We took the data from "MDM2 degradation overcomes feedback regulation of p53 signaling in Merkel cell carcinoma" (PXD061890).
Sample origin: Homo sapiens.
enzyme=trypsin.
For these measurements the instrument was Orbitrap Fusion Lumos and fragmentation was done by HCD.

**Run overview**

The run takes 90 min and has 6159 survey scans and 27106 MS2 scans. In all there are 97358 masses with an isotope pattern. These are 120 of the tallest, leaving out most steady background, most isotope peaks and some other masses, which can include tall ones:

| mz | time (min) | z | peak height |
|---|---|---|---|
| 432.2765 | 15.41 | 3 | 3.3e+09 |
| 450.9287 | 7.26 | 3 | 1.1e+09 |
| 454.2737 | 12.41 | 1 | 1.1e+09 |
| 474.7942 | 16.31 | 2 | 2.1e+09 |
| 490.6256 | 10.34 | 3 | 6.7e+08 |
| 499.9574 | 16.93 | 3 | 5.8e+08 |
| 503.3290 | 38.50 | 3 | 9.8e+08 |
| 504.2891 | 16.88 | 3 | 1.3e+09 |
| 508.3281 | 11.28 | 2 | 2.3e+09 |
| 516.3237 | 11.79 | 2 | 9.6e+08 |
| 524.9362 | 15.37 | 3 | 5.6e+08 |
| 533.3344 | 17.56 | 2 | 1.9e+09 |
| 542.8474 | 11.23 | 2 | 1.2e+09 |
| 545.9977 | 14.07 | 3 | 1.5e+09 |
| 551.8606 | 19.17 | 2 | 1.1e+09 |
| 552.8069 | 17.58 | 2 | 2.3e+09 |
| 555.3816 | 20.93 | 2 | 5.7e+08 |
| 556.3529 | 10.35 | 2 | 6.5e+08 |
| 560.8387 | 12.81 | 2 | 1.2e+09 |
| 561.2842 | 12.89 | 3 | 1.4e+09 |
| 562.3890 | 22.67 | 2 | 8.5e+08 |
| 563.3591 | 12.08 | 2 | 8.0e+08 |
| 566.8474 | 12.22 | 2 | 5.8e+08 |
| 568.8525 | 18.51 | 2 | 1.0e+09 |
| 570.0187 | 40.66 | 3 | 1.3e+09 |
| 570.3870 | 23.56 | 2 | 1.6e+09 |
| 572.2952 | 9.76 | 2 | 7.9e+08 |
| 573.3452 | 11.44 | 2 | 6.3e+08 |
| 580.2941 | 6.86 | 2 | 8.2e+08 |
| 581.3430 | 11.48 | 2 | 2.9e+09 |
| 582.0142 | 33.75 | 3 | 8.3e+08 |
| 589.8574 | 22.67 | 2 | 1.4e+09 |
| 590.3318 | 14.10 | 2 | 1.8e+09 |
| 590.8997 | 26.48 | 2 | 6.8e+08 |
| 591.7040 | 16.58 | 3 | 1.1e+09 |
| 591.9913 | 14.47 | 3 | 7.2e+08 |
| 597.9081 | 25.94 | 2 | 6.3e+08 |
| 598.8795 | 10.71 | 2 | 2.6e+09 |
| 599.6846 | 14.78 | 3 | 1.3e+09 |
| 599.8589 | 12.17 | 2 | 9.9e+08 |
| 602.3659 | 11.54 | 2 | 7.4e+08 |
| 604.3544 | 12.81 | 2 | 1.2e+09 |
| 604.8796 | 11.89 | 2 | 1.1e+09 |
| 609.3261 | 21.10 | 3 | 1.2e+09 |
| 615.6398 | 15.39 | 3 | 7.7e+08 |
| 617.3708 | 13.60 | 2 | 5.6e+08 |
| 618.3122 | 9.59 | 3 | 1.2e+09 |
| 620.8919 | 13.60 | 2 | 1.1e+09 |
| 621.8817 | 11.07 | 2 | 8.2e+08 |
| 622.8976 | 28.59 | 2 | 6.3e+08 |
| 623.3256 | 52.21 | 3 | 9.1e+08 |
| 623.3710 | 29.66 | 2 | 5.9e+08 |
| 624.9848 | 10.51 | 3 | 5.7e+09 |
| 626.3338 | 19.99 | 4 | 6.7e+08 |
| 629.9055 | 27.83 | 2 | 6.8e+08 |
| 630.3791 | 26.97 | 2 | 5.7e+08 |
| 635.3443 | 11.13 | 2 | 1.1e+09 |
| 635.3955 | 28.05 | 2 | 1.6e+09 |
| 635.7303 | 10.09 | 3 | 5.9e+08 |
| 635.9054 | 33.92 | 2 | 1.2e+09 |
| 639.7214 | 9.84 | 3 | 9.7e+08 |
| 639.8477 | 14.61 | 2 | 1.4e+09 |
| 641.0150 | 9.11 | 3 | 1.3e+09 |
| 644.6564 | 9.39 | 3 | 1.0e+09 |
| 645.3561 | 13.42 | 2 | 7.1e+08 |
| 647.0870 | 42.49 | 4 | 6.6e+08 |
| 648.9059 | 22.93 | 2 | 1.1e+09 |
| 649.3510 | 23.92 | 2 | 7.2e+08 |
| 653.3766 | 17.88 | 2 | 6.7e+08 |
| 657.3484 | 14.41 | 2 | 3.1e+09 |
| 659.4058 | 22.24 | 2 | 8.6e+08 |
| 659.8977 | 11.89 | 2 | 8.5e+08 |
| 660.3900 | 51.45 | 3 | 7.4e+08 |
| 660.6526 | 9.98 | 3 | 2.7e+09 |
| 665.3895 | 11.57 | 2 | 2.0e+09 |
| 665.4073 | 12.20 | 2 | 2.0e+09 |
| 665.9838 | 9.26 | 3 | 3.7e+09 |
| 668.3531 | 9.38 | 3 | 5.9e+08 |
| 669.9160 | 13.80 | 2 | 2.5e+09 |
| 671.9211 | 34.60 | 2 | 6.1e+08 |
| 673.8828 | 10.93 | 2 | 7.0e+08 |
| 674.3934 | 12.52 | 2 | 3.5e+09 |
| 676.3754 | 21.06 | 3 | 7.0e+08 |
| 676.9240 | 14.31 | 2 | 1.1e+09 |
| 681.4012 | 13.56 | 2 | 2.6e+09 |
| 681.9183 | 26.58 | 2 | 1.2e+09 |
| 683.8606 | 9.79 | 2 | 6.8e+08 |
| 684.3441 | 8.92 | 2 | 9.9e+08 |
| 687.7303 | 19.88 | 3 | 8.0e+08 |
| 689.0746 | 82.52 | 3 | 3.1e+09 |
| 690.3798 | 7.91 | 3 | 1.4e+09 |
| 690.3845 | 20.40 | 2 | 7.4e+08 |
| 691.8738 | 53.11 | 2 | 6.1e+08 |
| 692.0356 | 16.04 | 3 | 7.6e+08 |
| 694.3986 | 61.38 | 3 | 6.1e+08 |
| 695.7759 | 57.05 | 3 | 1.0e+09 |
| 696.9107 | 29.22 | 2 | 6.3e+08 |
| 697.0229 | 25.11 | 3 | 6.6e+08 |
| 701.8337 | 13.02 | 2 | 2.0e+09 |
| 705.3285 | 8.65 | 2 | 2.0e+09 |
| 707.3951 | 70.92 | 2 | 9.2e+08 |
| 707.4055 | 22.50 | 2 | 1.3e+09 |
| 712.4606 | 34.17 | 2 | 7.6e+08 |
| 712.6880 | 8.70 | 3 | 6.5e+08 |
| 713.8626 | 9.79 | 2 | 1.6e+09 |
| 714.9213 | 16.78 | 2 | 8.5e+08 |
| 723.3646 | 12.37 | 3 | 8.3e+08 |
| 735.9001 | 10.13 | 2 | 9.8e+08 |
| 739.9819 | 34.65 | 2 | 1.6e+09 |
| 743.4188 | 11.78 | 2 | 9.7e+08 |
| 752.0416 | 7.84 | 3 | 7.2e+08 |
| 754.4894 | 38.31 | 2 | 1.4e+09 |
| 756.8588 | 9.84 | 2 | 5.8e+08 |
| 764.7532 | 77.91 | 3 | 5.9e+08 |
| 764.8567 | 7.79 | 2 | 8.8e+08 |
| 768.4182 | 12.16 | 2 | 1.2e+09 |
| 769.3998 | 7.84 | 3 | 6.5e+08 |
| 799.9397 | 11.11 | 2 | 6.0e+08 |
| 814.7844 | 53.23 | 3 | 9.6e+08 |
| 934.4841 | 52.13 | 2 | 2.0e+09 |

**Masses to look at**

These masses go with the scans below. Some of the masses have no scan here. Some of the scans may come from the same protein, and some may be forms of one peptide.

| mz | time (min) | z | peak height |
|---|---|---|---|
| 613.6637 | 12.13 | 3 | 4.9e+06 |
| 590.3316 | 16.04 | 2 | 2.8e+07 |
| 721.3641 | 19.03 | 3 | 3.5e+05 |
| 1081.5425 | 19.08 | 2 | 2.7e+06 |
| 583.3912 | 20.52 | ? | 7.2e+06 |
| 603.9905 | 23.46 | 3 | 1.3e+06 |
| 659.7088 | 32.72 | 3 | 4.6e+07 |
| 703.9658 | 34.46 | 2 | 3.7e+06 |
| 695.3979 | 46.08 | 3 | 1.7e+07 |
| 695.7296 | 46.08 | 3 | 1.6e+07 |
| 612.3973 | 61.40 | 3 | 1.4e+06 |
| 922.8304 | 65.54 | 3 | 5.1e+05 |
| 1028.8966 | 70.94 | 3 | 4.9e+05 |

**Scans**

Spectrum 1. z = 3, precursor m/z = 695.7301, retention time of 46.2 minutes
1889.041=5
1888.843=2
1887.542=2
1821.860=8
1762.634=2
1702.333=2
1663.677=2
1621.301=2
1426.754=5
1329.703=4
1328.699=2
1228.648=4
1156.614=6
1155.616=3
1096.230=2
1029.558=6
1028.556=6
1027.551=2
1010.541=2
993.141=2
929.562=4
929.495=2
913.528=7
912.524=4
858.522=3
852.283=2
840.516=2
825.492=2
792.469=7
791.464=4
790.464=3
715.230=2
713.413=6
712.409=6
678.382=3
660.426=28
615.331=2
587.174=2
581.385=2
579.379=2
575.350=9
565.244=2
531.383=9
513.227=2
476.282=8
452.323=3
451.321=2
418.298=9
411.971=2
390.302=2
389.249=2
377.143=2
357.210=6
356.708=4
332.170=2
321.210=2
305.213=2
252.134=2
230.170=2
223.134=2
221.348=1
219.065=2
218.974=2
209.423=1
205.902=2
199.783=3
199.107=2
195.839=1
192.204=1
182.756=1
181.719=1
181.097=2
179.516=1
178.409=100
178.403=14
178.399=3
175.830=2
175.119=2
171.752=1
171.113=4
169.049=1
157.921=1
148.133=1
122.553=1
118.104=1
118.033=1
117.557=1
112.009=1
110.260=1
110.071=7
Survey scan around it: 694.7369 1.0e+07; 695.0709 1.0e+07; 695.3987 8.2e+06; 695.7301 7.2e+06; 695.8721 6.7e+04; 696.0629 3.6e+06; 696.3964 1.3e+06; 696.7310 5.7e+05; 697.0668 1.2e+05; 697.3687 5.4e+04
Match: (+304.21)-LLEPTAQDSLHVSITR as its M+1 isotope
Confidence: 0.99
Source protein: Disrupted in schizophrenia 1 protein (DISC1, Q9NRI5)
Peak assignments: y1 = 175.119, y3 = 389.249, y4 = 476.282, y5 = 575.350, y6 = 712.409, y6++ = 356.708, y7 = 825.492, y8 = 912.524, y9 = 1027.551, y10 = 1155.616, b1 = 418.298, b2 = 531.383, b3 = 660.426, b5 = 858.522, b6 = 929.562, b5-H2O = 840.516, a1 = 390.302, int PTAQD = 513.227, imm H = 110.071, intact tag = 305.213, y6++ isotope = 357.210, y6 isotope = 713.413, y8 isotope = 913.528, y9 isotope = 1028.556, y9 2nd isotope = 1029.558, y10 isotope = 1156.614

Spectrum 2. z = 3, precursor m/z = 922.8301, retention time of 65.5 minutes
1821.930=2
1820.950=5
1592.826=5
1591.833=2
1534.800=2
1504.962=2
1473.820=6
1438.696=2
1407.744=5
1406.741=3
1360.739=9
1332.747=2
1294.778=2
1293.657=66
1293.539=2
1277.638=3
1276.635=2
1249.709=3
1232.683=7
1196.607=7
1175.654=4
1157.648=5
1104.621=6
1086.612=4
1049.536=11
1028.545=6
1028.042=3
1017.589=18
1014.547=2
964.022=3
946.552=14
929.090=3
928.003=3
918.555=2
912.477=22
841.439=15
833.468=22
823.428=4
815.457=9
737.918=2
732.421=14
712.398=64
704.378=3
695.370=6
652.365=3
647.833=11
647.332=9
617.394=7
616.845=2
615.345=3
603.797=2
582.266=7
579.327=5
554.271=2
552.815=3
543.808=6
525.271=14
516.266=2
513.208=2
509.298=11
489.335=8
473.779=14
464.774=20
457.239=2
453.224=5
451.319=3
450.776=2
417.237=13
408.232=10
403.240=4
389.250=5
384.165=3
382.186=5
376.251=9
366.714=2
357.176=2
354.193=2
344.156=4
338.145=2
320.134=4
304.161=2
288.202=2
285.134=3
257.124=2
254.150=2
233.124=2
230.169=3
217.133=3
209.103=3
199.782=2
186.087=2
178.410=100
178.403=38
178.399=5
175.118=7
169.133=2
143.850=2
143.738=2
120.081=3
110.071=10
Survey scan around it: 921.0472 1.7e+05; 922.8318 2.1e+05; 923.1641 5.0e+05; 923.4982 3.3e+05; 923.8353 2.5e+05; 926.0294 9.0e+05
Match: (+304.21)-ALQDTLASAGQIPFHAEPPETIR
Confidence: 0.99
Source protein: Disrupted in schizophrenia 1 protein (DISC1, Q9NRI5)
Peak assignments: y1 = 175.118, y2 = 288.202, y3 = 389.250, y5 = 615.345, y6 = 712.398, y7 = 841.439, y8 = 912.477, y9 = 1049.536, y9++ = 525.271, y10 = 1196.607, y11 = 1293.657, y11++ = 647.332, y12 = 1406.741, y13 = 1534.800, y14 = 1591.833, b1 = 376.251, b2 = 489.335, b3 = 617.394, b4 = 732.421, b5 = 833.468, b6 = 946.552, b7 = 1017.589, b8 = 1104.621, b9 = 1175.654, b10 = 1232.683, b11 = 1360.739, b12 = 1473.820, b15++ = 928.003, b17++ = 1028.042, y6-NH3 = 695.370, y7-H2O = 823.428, y9-H2O++ = 516.266, y11-NH3 = 1276.635, b5-H2O = 815.457, b8-H2O = 1086.612, b9-H2O = 1157.648, a6 = 918.555, a11 = 1332.747, int GQ = 186.087, int HA = 209.103, int AGQ = 257.124, int FH = 285.134, int HAE-H2O = 320.134, int HAE = 338.145, int SAGQ = 344.156, int LQD = 357.176, int PFH = 382.186, int PFHA = 453.224, int PFHAE = 582.266, imm H = 110.071, imm F = 120.081, y11++ isotope = 647.833, b17++ isotope = 1028.545, y11-NH3 isotope = 1277.638, y12 isotope = 1407.744

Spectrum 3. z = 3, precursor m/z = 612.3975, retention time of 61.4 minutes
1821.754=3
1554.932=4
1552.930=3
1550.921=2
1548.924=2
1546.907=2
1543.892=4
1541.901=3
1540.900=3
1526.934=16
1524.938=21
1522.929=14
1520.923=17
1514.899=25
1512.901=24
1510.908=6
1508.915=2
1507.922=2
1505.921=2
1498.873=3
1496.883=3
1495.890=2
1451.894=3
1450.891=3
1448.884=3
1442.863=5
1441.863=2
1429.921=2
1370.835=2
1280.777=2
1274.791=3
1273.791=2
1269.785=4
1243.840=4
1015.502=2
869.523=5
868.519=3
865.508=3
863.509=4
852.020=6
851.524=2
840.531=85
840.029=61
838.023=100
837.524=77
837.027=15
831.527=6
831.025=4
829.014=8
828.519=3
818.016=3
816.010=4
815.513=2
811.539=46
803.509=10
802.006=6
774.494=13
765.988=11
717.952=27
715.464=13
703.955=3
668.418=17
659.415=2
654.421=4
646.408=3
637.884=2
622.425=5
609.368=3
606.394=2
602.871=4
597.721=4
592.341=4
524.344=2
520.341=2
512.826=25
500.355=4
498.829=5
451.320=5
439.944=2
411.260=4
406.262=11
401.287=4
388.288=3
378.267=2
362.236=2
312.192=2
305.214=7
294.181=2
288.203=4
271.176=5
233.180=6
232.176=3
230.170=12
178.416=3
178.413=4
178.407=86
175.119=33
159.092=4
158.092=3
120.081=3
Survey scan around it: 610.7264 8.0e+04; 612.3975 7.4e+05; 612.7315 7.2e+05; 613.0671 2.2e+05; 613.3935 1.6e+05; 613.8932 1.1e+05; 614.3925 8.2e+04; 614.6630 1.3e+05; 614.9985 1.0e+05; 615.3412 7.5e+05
Match: (+304.21)-TWK(+304.21)PTLVILR
Confidence: 0.99
Source protein: Actin-related protein 2/3 complex subunit 1B (ARPC1B, O15143)
Peak assignments: y1 = 175.119, y2 = 288.203, y3 = 401.287, y4 = 500.355, y7 = 811.539, y8 = 1243.840, y8++ = 622.425, y9 = 1429.921, y9++ = 715.464, b1 = 406.262, b2 = 592.341, b3++ = 512.826, b6++ = 668.418, b7++ = 717.952, b8++ = 774.494, y1-NH3 = 158.092, y2-NH3 = 271.176, b5-H2O++ = 602.871, b6-H2O++ = 659.415, a1 = 378.267, parent-H2O+++ = 606.394, int PTL-H2O = 294.181, int PTL = 312.192, int PTLV = 411.260, int PTLVI = 524.344, imm W = 159.092, intact tag = 305.214

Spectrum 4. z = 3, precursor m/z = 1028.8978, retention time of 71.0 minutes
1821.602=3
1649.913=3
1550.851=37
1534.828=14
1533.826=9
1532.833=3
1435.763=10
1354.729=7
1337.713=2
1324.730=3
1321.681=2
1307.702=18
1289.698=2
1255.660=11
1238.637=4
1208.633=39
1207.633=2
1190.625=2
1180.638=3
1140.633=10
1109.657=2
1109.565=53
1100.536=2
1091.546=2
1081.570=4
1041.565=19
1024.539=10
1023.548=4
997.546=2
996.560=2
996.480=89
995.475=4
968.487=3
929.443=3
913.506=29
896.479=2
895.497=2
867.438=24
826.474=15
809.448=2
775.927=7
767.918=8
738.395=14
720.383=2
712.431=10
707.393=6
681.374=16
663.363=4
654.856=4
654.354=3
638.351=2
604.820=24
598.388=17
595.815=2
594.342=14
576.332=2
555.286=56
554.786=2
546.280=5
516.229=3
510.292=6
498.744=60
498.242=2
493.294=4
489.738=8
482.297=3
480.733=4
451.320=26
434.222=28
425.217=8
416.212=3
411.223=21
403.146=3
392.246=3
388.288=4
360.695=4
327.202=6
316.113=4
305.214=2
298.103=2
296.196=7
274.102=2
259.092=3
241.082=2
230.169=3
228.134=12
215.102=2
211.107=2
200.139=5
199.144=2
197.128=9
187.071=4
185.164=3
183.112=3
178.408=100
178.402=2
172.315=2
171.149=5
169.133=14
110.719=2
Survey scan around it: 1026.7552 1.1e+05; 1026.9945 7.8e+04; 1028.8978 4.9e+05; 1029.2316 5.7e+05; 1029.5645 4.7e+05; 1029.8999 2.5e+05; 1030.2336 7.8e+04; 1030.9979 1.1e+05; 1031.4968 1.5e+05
Match: (+304.21)-STTSGEELVVQVPVVDVQSNNFK(+304.21)
Confidence: 0.99
Source protein: Target of EGR1 protein 1 (TOE1, Q96GM8)
Peak assignments: y1 = 451.320, y2 = 598.388, y3 = 712.431, y4 = 826.474, y5 = 913.506, y6 = 1041.565, y7 = 1140.633, y8 = 1255.660, y9 = 1354.729, y11 = 1550.851, y11++ = 775.927, y12 = 1649.913, b1 = 392.246, b2 = 493.294, b3 = 594.342, b4 = 681.374, b5 = 738.395, b6 = 867.438, b7 = 996.480, b8 = 1109.565, b9 = 1208.633, b10 = 1307.702, b11 = 1435.763, b12 = 1534.828, y4-NH3 = 809.448, y5-H2O = 895.497, y5-NH3 = 896.479, y6-H2O = 1023.548, y6-NH3 = 1024.539, y8-NH3 = 1238.637, y9-NH3 = 1337.713, y11-H2O = 1532.833, y11-NH3 = 1533.826, b3-H2O = 576.332, b4-H2O = 663.363, b5-H2O = 720.383, b8-H2O = 1091.546, b9-H2O = 1190.625, b10-H2O = 1289.698, a7 = 968.487, a8 = 1081.570, a9 = 1180.638, int VP-CO = 169.133, int VV-CO = 171.149, int GE = 187.071, int VP = 197.128, int VV = 199.144, int VQ-CO = 200.139, int VD = 215.102, int VQ = 228.134, int EE-H2O = 241.082, int EE = 259.092, int SGE = 274.102, int VPV = 296.196, int GEE-H2O = 298.103, int GEE = 316.113, int VVQ = 327.202, int SGEE = 403.146, int PVVD = 411.223, int PVVDV = 510.292, int PVVDVQ = 638.351, intact tag = 305.214

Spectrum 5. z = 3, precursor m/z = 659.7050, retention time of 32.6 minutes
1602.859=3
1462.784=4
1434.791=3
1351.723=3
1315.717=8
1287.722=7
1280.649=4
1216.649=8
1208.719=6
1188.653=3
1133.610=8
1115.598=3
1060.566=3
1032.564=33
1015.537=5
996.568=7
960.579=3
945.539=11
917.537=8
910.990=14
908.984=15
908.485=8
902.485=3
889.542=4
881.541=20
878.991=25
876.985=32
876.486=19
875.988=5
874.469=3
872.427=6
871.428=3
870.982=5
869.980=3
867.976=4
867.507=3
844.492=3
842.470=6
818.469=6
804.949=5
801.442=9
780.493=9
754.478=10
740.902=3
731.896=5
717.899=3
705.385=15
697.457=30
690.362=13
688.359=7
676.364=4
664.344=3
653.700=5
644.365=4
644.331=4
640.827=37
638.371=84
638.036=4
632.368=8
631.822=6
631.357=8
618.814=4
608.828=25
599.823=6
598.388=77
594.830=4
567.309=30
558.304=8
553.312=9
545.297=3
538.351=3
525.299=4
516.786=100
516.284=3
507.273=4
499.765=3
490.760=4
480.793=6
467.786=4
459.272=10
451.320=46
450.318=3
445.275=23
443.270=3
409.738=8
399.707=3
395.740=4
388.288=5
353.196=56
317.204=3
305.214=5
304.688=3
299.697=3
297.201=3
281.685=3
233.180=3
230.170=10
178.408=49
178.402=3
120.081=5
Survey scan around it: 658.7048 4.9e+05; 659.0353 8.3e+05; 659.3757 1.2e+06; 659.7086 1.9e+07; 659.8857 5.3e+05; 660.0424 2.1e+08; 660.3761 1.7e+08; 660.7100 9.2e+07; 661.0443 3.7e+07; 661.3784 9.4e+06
Match: (+304.21)-REDIVDTM(+15.99)VFK(+304.21)
Confidence: 0.99
Source protein: Ataxin-2-like protein (ATXN2L, Q8WWM7)
Peak assignments: y1 = 451.320, y2 = 598.388, y2++ = 299.697, y3 = 697.457, y4 = 844.492, y5 = 945.539, y6 = 1060.566, b3 = 705.385, b3++ = 353.196, b4 = 818.469, b4++ = 409.738, b5 = 917.537, b5++ = 459.272, b6 = 1032.564, b6++ = 516.786, b7 = 1133.610, b7++ = 567.309, b8 = 1280.649, b8++ = 640.827, b9++ = 690.362, y4-CH4SO = 780.493, y5-CH4SO = 881.541, y6-CH4SO = 996.568, y8-CH4SO = 1208.719, b3-NH3 = 688.359, b4-NH3 = 801.442, b6-NH3 = 1015.537, b7-H2O = 1115.598, b7-H2O++ = 558.304, b8-CH4SO = 1216.649, b8-H2O++ = 631.822, b9-CH4SO = 1315.717, b10-CH4SO = 1462.784, a5 = 889.542, parent-CH4SO+++ = 638.371, parent-H2O+++ = 653.700, imm F = 120.081, intact tag = 305.214

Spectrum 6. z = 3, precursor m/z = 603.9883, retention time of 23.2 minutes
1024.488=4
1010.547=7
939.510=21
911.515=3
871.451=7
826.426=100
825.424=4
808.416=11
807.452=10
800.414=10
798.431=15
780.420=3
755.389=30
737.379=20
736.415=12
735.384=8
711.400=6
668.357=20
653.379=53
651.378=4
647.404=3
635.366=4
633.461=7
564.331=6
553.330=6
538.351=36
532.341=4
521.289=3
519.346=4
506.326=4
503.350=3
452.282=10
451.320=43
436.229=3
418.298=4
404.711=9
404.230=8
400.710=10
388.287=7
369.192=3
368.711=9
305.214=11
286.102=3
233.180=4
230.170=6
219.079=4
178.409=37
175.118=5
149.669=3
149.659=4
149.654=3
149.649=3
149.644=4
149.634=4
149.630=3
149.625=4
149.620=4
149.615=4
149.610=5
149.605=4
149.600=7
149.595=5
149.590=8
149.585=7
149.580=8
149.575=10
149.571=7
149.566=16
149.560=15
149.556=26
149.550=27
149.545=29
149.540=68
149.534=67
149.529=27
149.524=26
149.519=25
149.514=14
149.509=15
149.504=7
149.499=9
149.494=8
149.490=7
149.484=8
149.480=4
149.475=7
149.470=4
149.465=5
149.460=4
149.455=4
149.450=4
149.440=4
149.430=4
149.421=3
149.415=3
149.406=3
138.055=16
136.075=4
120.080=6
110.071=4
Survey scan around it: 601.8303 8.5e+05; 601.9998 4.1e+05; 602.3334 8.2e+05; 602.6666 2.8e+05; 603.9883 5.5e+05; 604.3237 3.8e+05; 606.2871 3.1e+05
Match: (+304.21)-FTDSAIAM(+15.99)N(+0.98)SK(+304.21)
Confidence: 0.99
Source protein: Ataxin-2-like protein (ATXN2L, Q8WWM7)
Peak assignments: y1 = 451.320, y2 = 538.351, y3 = 653.379, y4 = 800.414, y4++ = 400.710, y5 = 871.451, y5++ = 436.229, b1 = 452.282, b2 = 553.330, b3 = 668.357, b4 = 755.389, b5 = 826.426, b6 = 939.510, b7 = 1010.547, y3-H2O = 635.366, y4-CH4SO = 736.415, y4-CH4SO++ = 368.711, y5-CH4SO = 807.452, y5-CH4SO++ = 404.230, b4-H2O = 737.379, b5-H2O = 808.416, a5 = 798.431, a6 = 911.515, imm F = 120.080, intact tag = 305.214

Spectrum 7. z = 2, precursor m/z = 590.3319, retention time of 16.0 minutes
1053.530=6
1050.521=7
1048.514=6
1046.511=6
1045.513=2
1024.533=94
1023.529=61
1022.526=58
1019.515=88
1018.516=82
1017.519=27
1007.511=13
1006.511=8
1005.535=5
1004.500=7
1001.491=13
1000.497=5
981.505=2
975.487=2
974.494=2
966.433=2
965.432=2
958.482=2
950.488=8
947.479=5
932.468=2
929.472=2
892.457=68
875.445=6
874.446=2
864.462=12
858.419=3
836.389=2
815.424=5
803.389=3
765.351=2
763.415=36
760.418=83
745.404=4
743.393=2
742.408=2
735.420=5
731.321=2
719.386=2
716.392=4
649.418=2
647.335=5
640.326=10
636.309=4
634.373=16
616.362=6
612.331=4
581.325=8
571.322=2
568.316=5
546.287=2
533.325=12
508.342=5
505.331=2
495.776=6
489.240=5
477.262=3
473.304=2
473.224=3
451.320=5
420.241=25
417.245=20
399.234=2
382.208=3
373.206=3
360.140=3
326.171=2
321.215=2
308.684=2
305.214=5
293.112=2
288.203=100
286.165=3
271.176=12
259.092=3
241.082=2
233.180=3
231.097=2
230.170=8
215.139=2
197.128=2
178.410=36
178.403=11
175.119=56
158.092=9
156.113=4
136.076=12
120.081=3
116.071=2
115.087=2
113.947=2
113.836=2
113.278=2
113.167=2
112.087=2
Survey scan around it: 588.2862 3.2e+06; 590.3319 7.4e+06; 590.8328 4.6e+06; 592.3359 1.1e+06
Match: (+304.21)-DLTEEIR
Confidence: 0.99
Source protein: Disrupted in schizophrenia 1 protein (DISC1, Q9NRI5)
Peak assignments: y1 = 175.119, y2 = 288.203, y3 = 417.245, y4 = 546.287, y5 = 647.335, y6 = 760.418, b1 = 420.241, b2 = 533.325, b3 = 634.373, b4 = 763.415, b5 = 892.457, b6 = 1005.535, y1-NH3 = 158.092, y2-NH3 = 271.176, y3-H2O = 399.234, y6-H2O = 742.408, y6-NH3 = 743.393, b3-H2O = 616.362, b4-H2O = 745.404, b5-H2O = 874.446, a2 = 505.331, a4 = 735.420, a5 = 864.462, parent-H2O++ = 581.325, int TEE = 360.140, int LTEE = 473.224, imm R-NH3 = 112.087, intact tag = 305.214

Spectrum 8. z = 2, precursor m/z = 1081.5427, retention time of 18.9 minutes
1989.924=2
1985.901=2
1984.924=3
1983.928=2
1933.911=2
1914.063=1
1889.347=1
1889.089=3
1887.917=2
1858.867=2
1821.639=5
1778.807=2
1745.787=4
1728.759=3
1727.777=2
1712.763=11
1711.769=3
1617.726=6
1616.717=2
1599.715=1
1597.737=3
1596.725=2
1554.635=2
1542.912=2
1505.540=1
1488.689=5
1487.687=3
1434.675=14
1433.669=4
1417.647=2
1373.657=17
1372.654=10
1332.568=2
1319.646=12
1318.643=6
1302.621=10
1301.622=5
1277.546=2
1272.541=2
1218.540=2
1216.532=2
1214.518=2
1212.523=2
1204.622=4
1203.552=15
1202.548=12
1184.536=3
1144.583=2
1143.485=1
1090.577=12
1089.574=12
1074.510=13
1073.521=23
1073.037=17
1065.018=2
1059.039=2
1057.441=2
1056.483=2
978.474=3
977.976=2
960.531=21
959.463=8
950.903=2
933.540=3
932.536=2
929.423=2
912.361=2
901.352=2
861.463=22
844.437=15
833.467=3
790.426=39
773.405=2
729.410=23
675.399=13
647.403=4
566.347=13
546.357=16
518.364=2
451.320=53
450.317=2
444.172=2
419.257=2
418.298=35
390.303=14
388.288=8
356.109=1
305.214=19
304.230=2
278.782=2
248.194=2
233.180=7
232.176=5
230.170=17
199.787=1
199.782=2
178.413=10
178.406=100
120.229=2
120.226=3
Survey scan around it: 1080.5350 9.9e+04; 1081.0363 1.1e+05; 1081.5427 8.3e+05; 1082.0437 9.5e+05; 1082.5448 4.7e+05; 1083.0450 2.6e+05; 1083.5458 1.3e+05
Match: (+304.21)-LQEDAVENDDYDK(+304.21)
Confidence: 0.99
Source protein: Disrupted in schizophrenia 1 protein (DISC1, Q9NRI5)
Peak assignments: y1 = 451.320, y2 = 566.347, y3 = 729.410, y4 = 844.437, y5 = 959.463, y7 = 1202.548, y8 = 1301.622, y9 = 1372.654, y10 = 1487.687, y11 = 1616.717, b1 = 418.298, b2 = 546.357, b3 = 675.399, b4 = 790.426, b5 = 861.463, b6 = 960.531, b7 = 1089.574, b9 = 1318.643, b10 = 1433.669, b11 = 1596.725, b12 = 1711.769, y6-NH3 = 1056.483, y7-H2O = 1184.536, b4-NH3 = 773.405, a1 = 390.303, a2 = 518.364, a3 = 647.403, a5 = 833.467, a6 = 932.536, int QEDA = 444.172, intact tag = 305.214, a6 isotope = 933.540, b7 isotope = 1090.577, y7 isotope = 1203.552, y10 isotope = 1488.689, b11 isotope = 1597.737

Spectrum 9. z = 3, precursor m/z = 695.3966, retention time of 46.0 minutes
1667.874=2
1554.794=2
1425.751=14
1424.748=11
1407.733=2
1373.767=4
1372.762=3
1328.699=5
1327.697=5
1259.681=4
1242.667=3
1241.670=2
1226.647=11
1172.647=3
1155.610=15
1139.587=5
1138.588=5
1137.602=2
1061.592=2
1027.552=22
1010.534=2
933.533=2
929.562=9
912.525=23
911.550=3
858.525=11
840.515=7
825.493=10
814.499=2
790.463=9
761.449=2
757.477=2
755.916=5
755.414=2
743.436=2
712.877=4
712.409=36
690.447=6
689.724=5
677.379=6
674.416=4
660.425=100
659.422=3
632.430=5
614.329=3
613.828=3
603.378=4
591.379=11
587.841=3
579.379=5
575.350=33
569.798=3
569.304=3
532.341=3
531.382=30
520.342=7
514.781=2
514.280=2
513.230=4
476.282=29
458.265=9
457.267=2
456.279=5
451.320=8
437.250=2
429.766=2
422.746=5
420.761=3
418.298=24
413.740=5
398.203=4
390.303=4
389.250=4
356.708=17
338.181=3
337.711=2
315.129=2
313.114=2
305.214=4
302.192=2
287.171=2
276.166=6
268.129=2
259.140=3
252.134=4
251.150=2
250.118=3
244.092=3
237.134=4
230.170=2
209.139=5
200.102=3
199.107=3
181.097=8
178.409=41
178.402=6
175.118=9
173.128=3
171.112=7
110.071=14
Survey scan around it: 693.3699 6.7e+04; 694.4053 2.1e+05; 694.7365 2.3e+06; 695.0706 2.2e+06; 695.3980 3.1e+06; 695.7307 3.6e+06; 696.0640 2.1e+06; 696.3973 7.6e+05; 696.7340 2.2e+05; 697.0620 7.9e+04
Match: (+304.21)-LLEPTAQDSLHVSITR
Confidence: 0.99
Source protein: Disrupted in schizophrenia 1 protein (DISC1, Q9NRI5)
Peak assignments: y1 = 175.118, y2 = 276.166, y3 = 389.250, y4 = 476.282, y5 = 575.350, y6 = 712.409, y6++ = 356.708, y7 = 825.493, y8 = 912.525, y9 = 1027.552, y9++ = 514.280, y10 = 1155.610, y11 = 1226.647, y11++ = 613.828, y12 = 1327.697, y13 = 1424.748, y13++ = 712.877, b1 = 418.298, b2 = 531.382, b3 = 660.425, b4 = 757.477, b5 = 858.525, b6 = 929.562, b8 = 1172.647, b9 = 1259.681, b10 = 1372.762, b11++ = 755.414, y2-NH3 = 259.140, y9-NH3 = 1010.534, y10-H2O = 1137.602, y10-NH3 = 1138.588, y10-H2O++ = 569.304, y10-NH3++ = 569.798, y13-NH3 = 1407.733, b5-H2O = 840.515, b6-H2O = 911.550, b9-H2O = 1241.670, a1 = 390.303, a3 = 632.430, parent-NH3+++ = 689.724, int PT-CO = 171.112, int PT-H2O = 181.097, int PT = 199.107, int AQ = 200.102, int HV-CO = 209.139, int HV = 237.134, int QD = 244.092, int LH = 251.150, int AQD = 315.129, int SLH = 338.181, int PTAQ = 398.203, int SLHV = 437.250, int PTAQD = 513.230, imm H = 110.071, intact tag = 305.214, y9++ isotope = 514.781, y11++ isotope = 614.329, y10-NH3 isotope = 1139.587, b9-H2O isotope = 1242.667, y12 isotope = 1328.699, b10 isotope = 1373.767, y13 isotope = 1425.751

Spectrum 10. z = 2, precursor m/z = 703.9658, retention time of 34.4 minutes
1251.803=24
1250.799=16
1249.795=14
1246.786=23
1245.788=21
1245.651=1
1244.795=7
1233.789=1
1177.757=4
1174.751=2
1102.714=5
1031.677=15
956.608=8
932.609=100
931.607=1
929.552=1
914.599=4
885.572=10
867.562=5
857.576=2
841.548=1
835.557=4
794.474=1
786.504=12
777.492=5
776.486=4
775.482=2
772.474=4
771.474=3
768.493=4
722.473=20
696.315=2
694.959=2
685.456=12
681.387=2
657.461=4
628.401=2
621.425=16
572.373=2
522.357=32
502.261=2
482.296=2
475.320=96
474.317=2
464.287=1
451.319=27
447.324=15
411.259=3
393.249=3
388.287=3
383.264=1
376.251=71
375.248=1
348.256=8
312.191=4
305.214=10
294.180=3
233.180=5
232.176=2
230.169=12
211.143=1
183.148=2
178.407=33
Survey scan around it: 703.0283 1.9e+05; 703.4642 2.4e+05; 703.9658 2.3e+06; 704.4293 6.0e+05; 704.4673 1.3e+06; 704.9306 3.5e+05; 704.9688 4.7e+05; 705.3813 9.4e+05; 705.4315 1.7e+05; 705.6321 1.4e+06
Match: (+304.21)-AVPLTVAK(+304.21)
Confidence: 0.99
Source protein: Target of EGR1 protein 1 (TOE1, Q96GM8)
Peak assignments: y1 = 451.319, y2 = 522.357, y3 = 621.425, y4 = 722.473, y5 = 835.557, y6 = 932.609, y7 = 1031.677, b1 = 376.251, b2 = 475.320, b3 = 572.373, b4 = 685.456, b5 = 786.504, b6 = 885.572, b7 = 956.608, y6-H2O = 914.599, b5-H2O = 768.493, b6-H2O = 867.562, a1 = 348.256, a2 = 447.324, a4 = 657.461, a6 = 857.576, parent-H2O++ = 694.959, int PL-CO = 183.148, int PL = 211.143, int PLT-H2O = 294.180, int PLT = 312.191, int VPLT = 411.259, int PLTVA = 482.296, intact tag = 305.214

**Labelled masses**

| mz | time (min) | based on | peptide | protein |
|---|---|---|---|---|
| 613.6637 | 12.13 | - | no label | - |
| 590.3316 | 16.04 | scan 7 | (+304.21)-DLTEEIR | DISC1 |
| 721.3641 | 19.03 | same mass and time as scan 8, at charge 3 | (+304.21)-LQEDAVENDDYDK(+304.21) | DISC1 |
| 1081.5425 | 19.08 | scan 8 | (+304.21)-LQEDAVENDDYDK(+304.21) | DISC1 |
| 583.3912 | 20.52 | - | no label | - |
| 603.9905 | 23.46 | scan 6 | (+304.21)-FTDSAIAM(+15.99)N(+0.98)SK(+304.21) | ATXN2L |
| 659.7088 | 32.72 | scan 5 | (+304.21)-REDIVDTM(+15.99)VFK(+304.21) | ATXN2L |
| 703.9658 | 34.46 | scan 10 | (+304.21)-AVPLTVAK(+304.21) | TOE1 |
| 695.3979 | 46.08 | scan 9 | (+304.21)-LLEPTAQDSLHVSITR | DISC1 |
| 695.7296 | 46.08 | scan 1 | (+304.21)-LLEPTAQDSLHVSITR as its M+1 isotope | DISC1 |
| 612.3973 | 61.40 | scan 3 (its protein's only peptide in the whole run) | (+304.21)-TWK(+304.21)PTLVILR | ARPC1B (rests on one peptide) |
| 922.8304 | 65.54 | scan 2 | (+304.21)-ALQDTLASAGQIPFHAEPPETIR | DISC1 |
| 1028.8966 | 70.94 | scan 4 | (+304.21)-STTSGEELVVQVPVVDVQSNNFK(+304.21) | TOE1 |

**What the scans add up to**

- Scans 1, 2, 7, 8 and 9: 4 peptides of Disrupted in schizophrenia 1 protein (DISC1, Q9NRI5). These scans cover residues 360-372, 439-454, 522-544 and 606-612 of its 854 residues.
- Scans 4 and 10: 2 peptides of Target of EGR1 protein 1 (TOE1, Q96GM8). These scans cover residues 23-45 and 482-489 of its 510 residues.
- Scans 5 and 6: 2 peptides of Ataxin-2-like protein (ATXN2L, Q8WWM7). These scans cover residues 176-186 and 208-218 of its 1075 residues.